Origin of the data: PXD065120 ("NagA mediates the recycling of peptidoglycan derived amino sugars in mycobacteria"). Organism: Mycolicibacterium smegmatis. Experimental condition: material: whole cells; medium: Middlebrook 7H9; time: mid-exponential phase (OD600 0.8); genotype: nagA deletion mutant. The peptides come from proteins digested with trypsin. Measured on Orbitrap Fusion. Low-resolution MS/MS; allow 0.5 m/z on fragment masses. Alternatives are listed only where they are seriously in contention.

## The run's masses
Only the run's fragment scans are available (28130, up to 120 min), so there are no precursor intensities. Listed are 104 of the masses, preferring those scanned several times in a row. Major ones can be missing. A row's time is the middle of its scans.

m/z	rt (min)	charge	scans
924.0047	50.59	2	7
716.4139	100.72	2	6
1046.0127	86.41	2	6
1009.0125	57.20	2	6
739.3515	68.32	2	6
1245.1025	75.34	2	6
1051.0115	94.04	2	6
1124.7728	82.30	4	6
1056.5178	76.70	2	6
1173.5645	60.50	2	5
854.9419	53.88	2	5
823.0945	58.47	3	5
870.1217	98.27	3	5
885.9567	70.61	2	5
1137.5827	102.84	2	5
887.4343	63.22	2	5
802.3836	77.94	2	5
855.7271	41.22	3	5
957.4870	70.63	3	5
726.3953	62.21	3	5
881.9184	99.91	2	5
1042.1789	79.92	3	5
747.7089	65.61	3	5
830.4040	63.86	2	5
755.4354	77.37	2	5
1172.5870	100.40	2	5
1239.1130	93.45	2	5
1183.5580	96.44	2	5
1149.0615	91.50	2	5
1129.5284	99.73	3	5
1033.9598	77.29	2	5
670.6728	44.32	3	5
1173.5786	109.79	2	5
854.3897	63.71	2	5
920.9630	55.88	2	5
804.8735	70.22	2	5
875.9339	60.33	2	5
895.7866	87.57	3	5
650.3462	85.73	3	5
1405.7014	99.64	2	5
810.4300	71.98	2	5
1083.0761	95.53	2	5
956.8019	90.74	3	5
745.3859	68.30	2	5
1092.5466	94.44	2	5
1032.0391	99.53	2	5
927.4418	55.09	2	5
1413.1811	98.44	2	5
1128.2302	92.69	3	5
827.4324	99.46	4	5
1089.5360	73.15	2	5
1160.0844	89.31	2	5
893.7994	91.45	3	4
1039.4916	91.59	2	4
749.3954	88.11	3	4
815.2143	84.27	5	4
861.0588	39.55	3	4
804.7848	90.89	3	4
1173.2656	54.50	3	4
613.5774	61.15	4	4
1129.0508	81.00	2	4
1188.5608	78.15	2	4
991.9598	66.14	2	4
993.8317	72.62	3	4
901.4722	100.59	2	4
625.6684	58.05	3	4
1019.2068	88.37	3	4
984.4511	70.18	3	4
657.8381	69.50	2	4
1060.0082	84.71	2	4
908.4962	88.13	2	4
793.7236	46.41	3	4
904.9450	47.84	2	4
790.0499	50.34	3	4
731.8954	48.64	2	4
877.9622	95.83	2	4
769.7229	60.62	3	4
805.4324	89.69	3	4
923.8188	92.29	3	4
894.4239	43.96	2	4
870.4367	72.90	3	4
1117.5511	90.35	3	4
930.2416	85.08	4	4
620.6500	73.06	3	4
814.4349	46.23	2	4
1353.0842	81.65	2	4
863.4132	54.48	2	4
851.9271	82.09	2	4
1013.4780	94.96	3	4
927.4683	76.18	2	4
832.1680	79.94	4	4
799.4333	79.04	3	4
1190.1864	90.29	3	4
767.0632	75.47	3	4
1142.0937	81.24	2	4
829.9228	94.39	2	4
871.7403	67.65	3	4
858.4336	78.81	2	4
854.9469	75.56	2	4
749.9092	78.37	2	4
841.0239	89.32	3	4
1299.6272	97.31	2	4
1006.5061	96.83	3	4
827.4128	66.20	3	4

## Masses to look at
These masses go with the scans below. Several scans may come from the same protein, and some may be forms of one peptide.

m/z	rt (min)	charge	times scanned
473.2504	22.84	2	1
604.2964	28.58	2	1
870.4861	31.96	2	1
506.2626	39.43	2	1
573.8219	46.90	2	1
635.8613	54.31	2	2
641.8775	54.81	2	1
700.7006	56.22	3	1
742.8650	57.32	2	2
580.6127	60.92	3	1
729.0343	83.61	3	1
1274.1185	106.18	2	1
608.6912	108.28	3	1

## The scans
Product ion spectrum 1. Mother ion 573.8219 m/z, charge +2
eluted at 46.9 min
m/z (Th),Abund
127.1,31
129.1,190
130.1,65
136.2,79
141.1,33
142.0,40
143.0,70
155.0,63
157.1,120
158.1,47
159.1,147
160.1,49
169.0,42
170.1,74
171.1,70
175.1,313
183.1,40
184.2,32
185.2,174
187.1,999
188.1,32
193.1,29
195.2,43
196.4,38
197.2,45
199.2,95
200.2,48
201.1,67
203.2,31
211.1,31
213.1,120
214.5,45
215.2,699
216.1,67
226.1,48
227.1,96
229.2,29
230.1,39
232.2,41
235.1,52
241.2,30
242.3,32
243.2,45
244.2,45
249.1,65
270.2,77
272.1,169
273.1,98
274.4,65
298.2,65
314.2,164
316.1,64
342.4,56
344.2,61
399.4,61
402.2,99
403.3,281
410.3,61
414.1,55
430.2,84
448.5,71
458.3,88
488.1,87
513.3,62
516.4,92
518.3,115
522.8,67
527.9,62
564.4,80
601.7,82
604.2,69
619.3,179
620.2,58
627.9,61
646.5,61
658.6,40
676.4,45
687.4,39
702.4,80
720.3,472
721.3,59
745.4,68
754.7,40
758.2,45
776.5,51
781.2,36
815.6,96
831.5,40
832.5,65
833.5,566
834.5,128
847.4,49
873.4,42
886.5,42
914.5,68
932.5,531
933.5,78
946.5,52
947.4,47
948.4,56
Assignment: TLVLTTDVER (secure)
Peak annotations:
157.1	y1-H2O
175.1	y1
187.1	a2
197.2	b2-H2O
215.2	b2
314.2	b3
399.4	a4
403.3	y3
518.3	y4
619.3	y5
620.2	y5 isotope
702.4	y6-H2O
720.3	y6
721.3	y6 isotope
833.5	y7
834.5	y7 isotope
914.5	y8-H2O
932.5	y8
933.5	y8 isotope

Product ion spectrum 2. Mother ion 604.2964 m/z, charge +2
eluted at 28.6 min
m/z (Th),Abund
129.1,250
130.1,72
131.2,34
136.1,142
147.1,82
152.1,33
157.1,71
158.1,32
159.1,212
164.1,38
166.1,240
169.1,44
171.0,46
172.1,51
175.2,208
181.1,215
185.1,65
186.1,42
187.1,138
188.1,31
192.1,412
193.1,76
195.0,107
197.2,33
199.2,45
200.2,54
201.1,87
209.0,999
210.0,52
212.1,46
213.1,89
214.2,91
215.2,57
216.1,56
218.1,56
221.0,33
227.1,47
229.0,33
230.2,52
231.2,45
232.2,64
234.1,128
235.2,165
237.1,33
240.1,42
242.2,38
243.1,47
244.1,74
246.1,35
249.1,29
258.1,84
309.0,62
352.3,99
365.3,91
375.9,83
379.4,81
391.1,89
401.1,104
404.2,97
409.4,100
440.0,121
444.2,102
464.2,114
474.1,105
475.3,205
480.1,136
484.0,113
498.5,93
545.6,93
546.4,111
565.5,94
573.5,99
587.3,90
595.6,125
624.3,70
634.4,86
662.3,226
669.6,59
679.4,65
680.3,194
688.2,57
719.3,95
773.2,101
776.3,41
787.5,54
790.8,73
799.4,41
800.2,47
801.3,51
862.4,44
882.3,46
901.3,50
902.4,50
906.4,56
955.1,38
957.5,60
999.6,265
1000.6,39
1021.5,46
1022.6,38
Assignment: AHPDVAAAHGYV (secure)
Peak annotations:
136.1	immonium Y
181.1	a2
209.0	b2
475.3	y4
546.4	y5
595.6	p-H2O++
634.4	a7
662.3	b7
787.5	y8
902.4	y9
999.6	y10
1000.6	y10 isotope

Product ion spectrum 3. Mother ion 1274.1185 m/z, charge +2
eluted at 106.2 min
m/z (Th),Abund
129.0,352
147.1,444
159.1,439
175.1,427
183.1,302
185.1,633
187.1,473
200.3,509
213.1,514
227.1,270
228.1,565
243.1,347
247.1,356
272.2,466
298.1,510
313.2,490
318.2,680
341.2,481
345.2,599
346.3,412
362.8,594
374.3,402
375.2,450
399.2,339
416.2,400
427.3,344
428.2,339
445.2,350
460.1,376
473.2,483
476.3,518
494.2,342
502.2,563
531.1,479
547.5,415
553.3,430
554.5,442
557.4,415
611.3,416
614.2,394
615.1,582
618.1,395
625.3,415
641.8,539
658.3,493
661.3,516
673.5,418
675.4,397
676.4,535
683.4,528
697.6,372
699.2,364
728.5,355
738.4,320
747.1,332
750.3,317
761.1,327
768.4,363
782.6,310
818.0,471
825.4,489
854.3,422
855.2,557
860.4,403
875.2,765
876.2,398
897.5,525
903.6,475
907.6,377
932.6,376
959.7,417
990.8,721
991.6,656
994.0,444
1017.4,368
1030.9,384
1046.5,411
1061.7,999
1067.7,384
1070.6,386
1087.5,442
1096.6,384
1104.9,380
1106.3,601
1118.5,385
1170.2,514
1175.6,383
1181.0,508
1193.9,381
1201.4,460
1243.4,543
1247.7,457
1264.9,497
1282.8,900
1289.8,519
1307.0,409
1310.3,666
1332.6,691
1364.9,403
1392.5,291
Assignment: MWITNGNLADVATVWAQTDDGIR (probable)
Peak annotations:
159.1	immonium W
175.1	y1
318.2	b2
345.2	y3
460.1	y4
676.4	y6
1061.7	y9
1332.6	y12

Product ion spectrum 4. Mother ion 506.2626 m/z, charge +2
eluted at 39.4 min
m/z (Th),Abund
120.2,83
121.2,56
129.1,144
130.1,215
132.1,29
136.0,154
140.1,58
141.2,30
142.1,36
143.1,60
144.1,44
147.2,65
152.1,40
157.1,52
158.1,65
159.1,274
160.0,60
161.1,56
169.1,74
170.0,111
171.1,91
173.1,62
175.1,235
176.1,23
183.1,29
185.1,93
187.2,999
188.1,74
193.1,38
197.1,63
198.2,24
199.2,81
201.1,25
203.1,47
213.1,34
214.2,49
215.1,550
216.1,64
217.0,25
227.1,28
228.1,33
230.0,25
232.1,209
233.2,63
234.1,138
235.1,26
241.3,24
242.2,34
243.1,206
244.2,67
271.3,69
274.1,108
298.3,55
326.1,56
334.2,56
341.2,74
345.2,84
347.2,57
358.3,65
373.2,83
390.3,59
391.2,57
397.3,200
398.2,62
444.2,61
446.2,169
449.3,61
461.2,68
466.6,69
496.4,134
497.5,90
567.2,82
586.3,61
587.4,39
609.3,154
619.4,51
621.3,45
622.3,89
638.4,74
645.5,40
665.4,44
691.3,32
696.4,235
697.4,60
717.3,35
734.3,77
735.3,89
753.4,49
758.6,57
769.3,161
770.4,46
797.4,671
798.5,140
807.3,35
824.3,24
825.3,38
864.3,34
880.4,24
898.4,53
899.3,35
Assignment: LEMAAVYSK (secure)
Peak annotations:
129.1	y1-H2O
130.1	y1-NH3
136.0	immonium Y
147.2	y1
215.1	a2
234.1	y2
243.1	b2
397.3	y3
398.2	y3 isotope
496.4	y4
567.2	y5
621.3	y6-NH3
638.4	y6
769.3	y7
770.4	y7 isotope
880.4	y8-H2O
898.4	y8
899.3	y8 isotope

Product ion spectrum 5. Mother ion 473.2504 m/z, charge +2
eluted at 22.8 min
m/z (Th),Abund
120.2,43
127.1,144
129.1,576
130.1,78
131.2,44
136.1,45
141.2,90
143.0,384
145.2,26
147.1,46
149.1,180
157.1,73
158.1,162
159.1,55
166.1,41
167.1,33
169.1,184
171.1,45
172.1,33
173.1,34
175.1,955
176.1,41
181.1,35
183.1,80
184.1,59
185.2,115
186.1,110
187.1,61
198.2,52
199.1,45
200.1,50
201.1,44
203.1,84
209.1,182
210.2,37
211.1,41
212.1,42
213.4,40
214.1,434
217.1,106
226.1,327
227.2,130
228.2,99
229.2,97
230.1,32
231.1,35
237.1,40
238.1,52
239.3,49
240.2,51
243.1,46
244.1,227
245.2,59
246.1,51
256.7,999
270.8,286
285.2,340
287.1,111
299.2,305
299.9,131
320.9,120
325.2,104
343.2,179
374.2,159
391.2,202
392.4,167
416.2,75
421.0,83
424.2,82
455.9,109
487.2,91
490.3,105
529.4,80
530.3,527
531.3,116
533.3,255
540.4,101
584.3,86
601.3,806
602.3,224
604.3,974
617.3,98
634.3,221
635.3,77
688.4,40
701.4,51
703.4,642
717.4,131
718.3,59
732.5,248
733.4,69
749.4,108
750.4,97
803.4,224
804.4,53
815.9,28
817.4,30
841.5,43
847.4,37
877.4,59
Assignment: AAAMAGAQVR (secure)
Peak annotations:
143.0	b2
157.1	y1-H2O
158.1	y1-NH3
175.1	y1
214.1	b3
416.2	b5
530.3	y5
531.3	y5 isotope
601.3	y6
602.3	y6 isotope
732.5	y7
733.4	y7 isotope
803.4	y8
804.4	y8 isotope

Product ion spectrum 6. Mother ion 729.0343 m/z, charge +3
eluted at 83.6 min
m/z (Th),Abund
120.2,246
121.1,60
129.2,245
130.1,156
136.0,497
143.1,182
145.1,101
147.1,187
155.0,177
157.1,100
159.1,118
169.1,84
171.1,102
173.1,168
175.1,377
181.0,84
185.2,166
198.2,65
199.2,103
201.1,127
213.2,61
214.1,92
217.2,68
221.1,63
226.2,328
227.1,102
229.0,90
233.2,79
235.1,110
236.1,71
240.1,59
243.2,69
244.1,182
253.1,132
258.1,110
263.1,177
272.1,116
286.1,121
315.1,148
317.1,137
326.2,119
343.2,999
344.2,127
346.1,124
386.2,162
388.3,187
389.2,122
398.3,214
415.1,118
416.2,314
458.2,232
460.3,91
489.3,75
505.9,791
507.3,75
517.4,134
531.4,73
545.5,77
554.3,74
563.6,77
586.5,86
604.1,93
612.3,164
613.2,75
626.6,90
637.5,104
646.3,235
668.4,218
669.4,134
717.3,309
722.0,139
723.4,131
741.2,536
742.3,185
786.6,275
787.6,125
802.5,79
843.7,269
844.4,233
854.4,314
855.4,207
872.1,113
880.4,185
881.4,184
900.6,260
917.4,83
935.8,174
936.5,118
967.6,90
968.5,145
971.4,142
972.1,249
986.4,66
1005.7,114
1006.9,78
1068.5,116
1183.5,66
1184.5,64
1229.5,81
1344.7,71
Assignment: ATAAALDEGLFDPLRADDPAR (secure)
Peak annotations:
120.2	immonium F
145.1	a2
155.0	b2-H2O
157.1	y1-H2O
173.1	b2
175.1	y1
226.2	b3-H2O
244.1	b3
315.1	b4
326.2	y3-NH3
343.2	y3
386.2	b5
458.2	y4
505.9	y9++
554.3	y10-H2O++
563.6	y10++
722.0	y13++
723.4	p-H2O+++
786.6	y14++
900.6	y16++
971.4	y18++

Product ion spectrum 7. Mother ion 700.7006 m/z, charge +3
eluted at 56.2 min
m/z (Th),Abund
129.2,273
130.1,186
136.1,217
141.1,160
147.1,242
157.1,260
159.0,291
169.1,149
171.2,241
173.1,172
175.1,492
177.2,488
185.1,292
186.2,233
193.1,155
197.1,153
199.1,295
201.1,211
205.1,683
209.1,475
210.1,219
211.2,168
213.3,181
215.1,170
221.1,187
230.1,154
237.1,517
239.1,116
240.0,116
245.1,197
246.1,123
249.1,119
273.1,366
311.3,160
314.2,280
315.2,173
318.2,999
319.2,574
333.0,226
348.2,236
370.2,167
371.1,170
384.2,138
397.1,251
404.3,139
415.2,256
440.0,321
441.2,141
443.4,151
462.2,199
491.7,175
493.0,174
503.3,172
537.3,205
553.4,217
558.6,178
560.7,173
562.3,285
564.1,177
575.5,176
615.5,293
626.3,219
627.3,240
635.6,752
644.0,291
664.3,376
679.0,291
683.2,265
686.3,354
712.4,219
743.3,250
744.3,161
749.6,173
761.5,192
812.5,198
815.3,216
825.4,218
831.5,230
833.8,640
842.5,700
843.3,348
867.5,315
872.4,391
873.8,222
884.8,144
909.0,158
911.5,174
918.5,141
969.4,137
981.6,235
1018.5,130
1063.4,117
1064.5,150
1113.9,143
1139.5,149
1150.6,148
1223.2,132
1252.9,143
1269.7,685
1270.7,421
Assignment: GFLVPTDTPGFTANEIHRK (secure)
Peak annotations:
147.1	y1
177.2	a2
205.1	b2
209.1	b4++
318.2	b3
553.4	y4
558.6	y9++
635.6	y11++
644.0	b13-H2O++
686.3	y12++
712.4	b7-H2O
743.3	y13++
831.5	b8
842.5	y15++
867.5	y7
1269.7	y11
1270.7	y11 isotope

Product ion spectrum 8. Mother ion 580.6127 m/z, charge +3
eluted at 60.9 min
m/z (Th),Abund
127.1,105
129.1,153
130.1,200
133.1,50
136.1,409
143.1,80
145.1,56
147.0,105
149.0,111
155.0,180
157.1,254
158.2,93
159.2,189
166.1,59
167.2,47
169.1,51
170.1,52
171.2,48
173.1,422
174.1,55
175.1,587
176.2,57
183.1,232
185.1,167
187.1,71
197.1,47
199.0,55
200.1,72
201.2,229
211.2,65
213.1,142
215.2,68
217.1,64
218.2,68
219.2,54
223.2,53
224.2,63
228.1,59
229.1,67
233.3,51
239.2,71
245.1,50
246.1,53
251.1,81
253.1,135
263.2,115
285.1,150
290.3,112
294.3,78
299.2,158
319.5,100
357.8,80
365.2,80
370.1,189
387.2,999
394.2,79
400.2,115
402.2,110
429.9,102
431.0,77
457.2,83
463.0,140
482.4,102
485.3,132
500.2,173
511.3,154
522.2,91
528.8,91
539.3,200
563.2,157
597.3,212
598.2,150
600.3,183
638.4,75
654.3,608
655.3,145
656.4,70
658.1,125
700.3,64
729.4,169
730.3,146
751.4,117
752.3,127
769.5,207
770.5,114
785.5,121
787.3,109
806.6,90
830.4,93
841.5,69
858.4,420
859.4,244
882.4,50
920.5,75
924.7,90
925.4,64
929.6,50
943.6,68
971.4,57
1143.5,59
Assignment: SLFHDEEIDGPLPDR (secure)
Peak annotations:
157.1	y1-H2O
173.1	a2
175.1	y1
183.1	b2-H2O
201.2	b2
290.3	y2
299.2	y5++
365.2	b6++
387.2	y3
429.9	b7++
485.3	b4
500.2	y4
597.3	y5
600.3	b5
654.3	y6
655.3	y6 isotope
729.4	b6
751.4	y7-H2O
769.5	y7
858.4	b7
859.4	b7 isotope
882.4	y8
971.4	b8
1143.5	b10

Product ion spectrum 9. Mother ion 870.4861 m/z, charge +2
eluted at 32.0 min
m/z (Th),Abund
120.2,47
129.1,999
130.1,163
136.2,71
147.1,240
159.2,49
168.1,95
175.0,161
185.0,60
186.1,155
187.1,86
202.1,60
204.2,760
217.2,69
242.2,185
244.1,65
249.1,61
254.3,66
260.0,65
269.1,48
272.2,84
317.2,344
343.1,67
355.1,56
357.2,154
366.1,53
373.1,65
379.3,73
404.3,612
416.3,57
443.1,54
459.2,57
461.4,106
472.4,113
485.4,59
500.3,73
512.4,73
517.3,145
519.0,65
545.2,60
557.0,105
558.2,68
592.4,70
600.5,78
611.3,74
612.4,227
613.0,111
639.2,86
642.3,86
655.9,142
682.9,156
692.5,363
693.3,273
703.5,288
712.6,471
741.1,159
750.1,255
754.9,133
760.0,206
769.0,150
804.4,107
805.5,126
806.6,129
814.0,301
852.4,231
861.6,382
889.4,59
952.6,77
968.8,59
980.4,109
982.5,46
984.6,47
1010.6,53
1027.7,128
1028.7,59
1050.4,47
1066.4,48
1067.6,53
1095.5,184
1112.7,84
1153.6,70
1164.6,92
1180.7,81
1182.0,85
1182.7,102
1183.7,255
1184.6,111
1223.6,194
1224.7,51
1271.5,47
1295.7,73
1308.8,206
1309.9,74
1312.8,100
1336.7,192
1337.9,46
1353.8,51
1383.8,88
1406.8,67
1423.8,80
Assignment: IKDAEGVRPEQISLGK (secure)
Peak annotations:
129.1	y1-H2O
147.1	y1
186.1	y2-H2O
204.2	y2
242.2	b2
317.2	y3
357.2	b3
404.3	y4
500.3	y5-NH3
517.3	y5
592.4	y11++
612.4	b11++
692.5	y13++
712.6	b13++
750.1	y14++
769.0	b14++
814.0	y15++
852.4	b8-NH3
861.6	p-H2O++
1010.6	y9-NH3
1067.6	a10
1095.5	b10
1183.7	y11
1184.6	y11 isotope
1223.6	b11
1224.7	b11 isotope
1295.7	y12-NH3
1312.8	y12
1336.7	b12
1337.9	b12 isotope
1383.8	y13
1406.8	b13-NH3
1423.8	b13

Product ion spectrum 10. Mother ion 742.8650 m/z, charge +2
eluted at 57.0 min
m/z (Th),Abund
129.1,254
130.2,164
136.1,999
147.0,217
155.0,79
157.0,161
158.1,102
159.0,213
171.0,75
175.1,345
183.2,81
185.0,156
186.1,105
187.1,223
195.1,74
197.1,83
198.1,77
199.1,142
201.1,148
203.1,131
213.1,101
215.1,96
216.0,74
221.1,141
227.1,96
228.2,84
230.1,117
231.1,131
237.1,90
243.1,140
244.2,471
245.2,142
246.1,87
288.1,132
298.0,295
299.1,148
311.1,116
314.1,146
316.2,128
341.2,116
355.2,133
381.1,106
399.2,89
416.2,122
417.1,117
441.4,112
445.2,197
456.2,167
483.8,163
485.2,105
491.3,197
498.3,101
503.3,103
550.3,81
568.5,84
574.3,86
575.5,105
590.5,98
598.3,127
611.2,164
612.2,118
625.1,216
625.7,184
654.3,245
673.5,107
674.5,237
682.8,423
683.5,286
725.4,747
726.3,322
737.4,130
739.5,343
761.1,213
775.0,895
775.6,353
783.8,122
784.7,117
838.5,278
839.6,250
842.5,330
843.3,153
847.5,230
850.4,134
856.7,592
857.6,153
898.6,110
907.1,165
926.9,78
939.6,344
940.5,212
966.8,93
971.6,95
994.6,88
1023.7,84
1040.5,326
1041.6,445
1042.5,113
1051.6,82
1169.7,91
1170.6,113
Assignment: DSLETTIAYTQSR (secure)
Peak annotations:
136.1	immonium Y
175.1	a2 or y1
185.0	b2-H2O
203.1	b2
244.2	y2-H2O
288.1	a3
316.2	b3
445.2	b4
491.3	y4
654.3	y5
725.4	y6
726.3	y6 isotope
838.5	y7
939.6	y8
940.5	y8 isotope
1040.5	y9
1169.7	y10

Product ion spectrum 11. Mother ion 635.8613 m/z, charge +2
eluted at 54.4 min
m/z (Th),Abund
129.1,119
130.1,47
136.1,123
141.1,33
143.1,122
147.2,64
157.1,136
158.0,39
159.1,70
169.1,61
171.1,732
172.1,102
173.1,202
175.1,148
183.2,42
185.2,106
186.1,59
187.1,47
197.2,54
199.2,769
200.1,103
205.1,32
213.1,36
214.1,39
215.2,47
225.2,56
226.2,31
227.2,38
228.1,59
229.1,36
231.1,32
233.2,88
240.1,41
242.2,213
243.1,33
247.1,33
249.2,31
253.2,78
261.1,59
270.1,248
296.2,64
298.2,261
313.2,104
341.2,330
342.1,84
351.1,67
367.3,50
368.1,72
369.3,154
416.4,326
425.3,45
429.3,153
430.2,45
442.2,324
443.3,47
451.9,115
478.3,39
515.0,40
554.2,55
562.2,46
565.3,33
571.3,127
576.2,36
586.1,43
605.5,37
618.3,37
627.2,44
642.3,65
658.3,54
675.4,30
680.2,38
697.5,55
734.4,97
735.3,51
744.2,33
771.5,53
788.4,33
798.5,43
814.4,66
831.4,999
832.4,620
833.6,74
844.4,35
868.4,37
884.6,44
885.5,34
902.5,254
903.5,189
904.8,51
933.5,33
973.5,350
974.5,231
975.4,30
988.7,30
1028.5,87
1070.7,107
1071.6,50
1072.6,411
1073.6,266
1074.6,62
Assignment: VVVAAPYEGPLR (secure)
Peak annotations:
136.1	immonium Y
157.1	y1-H2O
171.1	a2
175.1	y1
199.2	b2
270.1	a3 or y2-H2O
298.2	b3
341.2	a4
367.3	y3-H2O
369.3	b4
416.4	y7++
425.3	y4-NH3
442.2	y4
443.3	y4 isotope
451.9	y8++
571.3	y5
734.4	y6
735.3	y6 isotope
814.4	y7-NH3
831.4	y7
832.4	y7 isotope
868.4	b9-H2O
902.5	y8
903.5	y8 isotope
973.5	y9
974.5	y9 isotope
1072.6	y10
1073.6	y10 isotope

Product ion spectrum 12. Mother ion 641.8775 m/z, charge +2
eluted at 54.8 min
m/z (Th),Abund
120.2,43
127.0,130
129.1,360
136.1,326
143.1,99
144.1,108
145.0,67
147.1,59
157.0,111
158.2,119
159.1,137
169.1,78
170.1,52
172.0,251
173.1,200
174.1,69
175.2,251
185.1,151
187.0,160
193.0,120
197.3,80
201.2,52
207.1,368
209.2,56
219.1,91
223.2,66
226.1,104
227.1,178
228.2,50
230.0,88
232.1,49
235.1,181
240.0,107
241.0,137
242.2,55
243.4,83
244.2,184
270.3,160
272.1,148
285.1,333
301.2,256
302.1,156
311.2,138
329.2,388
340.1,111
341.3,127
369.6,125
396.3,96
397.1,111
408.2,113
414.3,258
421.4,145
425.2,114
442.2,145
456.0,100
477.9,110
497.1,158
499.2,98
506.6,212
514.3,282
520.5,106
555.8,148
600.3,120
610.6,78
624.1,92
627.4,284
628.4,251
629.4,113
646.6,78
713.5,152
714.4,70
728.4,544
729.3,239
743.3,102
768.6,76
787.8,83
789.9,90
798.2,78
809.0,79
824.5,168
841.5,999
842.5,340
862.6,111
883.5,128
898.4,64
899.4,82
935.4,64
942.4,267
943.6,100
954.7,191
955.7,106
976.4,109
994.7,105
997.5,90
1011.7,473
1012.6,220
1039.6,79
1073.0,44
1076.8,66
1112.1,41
Assignment: SGLALPARWRR (probable)
Peak annotations:
127.0	b2-H2O
159.1	immonium W
175.2	y1
240.0	b3-H2O
301.2	a4
311.2	b4-H2O
329.2	b4
421.4	y6++
442.2	b5
477.9	y7++
610.6	b7
824.5	y6-NH3
841.5	y6
842.5	y6 isotope
954.7	y7
955.7	y7 isotope

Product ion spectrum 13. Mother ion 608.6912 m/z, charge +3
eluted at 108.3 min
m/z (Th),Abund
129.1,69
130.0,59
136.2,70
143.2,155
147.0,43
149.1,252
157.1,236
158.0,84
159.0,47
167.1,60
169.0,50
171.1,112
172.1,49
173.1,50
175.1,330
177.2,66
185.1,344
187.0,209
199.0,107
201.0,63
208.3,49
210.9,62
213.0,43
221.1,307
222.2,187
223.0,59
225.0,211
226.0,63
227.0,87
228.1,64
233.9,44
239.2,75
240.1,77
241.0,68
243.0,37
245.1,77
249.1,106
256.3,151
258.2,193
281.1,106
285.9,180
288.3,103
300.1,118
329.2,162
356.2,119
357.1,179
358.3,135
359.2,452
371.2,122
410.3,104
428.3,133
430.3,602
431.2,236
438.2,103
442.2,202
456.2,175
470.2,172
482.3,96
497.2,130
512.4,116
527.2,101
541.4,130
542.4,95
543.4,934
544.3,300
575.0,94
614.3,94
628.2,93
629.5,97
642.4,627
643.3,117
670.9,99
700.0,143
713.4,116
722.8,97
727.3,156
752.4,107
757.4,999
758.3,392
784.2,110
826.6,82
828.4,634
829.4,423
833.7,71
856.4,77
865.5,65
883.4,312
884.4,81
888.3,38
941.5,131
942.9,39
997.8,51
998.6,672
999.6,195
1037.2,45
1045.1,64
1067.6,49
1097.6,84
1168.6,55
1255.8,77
Assignment: IAGEVVSAVGLADVLAALR (secure)
Peak annotations:
157.1	a2 or y1-H2O
167.1	b2-H2O
175.1	y1
185.1	b2
288.3	y2
359.2	y3
371.2	b4
430.3	y4
431.2	y4 isotope
442.2	b10++ or a5
470.2	b5
541.4	a6
543.4	y5
544.3	y5 isotope
642.4	y6
643.3	y6 isotope
727.3	b8 or y15++
757.4	y7
758.3	y7 isotope
826.6	b9
828.4	y8
829.4	y8 isotope
865.5	b10-H2O
883.4	b10
884.4	b10 isotope
941.5	y9
998.6	y10
999.6	y10 isotope
1067.6	b12
1097.6	y11
1168.6	y12
1255.8	y13

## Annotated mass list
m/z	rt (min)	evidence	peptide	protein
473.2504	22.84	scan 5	AAAMAGAQVR	TobH protein (A0QTG7)
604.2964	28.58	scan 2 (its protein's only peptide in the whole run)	AHPDVAAAHGYV	Oxidoreductase, 2OG-Fe(II) oxygenase family protein (A0QPI9) (rests on one peptide)
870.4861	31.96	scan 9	IKDAEGVRPEQISLGK	Acyl CoA dehydrogenase (I7GBF0)
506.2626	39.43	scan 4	LEMAAVYSK	TobH protein (A0QTG7)
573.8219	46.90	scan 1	TLVLTTDVER	TobH protein (A0QTG7)
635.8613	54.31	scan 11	VVVAAPYEGPLR	TobH protein (A0QTG7)
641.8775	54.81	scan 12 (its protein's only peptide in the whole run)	SGLALPARWRR	TRAP transporter, 4TM/12TM fusion protein (I7G2T8) (rests on one peptide)
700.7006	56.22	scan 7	GFLVPTDTPGFTANEIHRK	Acyl CoA dehydrogenase (I7GBF0)
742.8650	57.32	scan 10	DSLETTIAYTQSR	Acyl CoA dehydrogenase (I7GBF0)
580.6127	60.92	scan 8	SLFHDEEIDGPLPDR	TobH protein (A0QTG7)
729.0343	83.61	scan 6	ATAAALDEGLFDPLRADDPAR	TobH protein (A0QTG7)
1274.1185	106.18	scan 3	MWITNGNLADVATVWAQTDDGIR	Acyl CoA dehydrogenase (I7GBF0)
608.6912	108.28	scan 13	IAGEVVSAVGLADVLAALR	TobH protein (A0QTG7)

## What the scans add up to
- Scans 1, 4, 5, 6, 8, 11 and 13: 7 peptides of TobH protein (MSMEG_1835, A0QTG7). These scans cover residues 27-57, 129-140, 248-266, 277-291, 294-303 and 348-356 of its 360 residues.
- Scans 3, 7, 9 and 10: 4 peptides of Acyl CoA dehydrogenase (MSMEI_6506, I7GBF0). These scans cover residues 173-214, 268-280 and 317-332 of its 397 residues.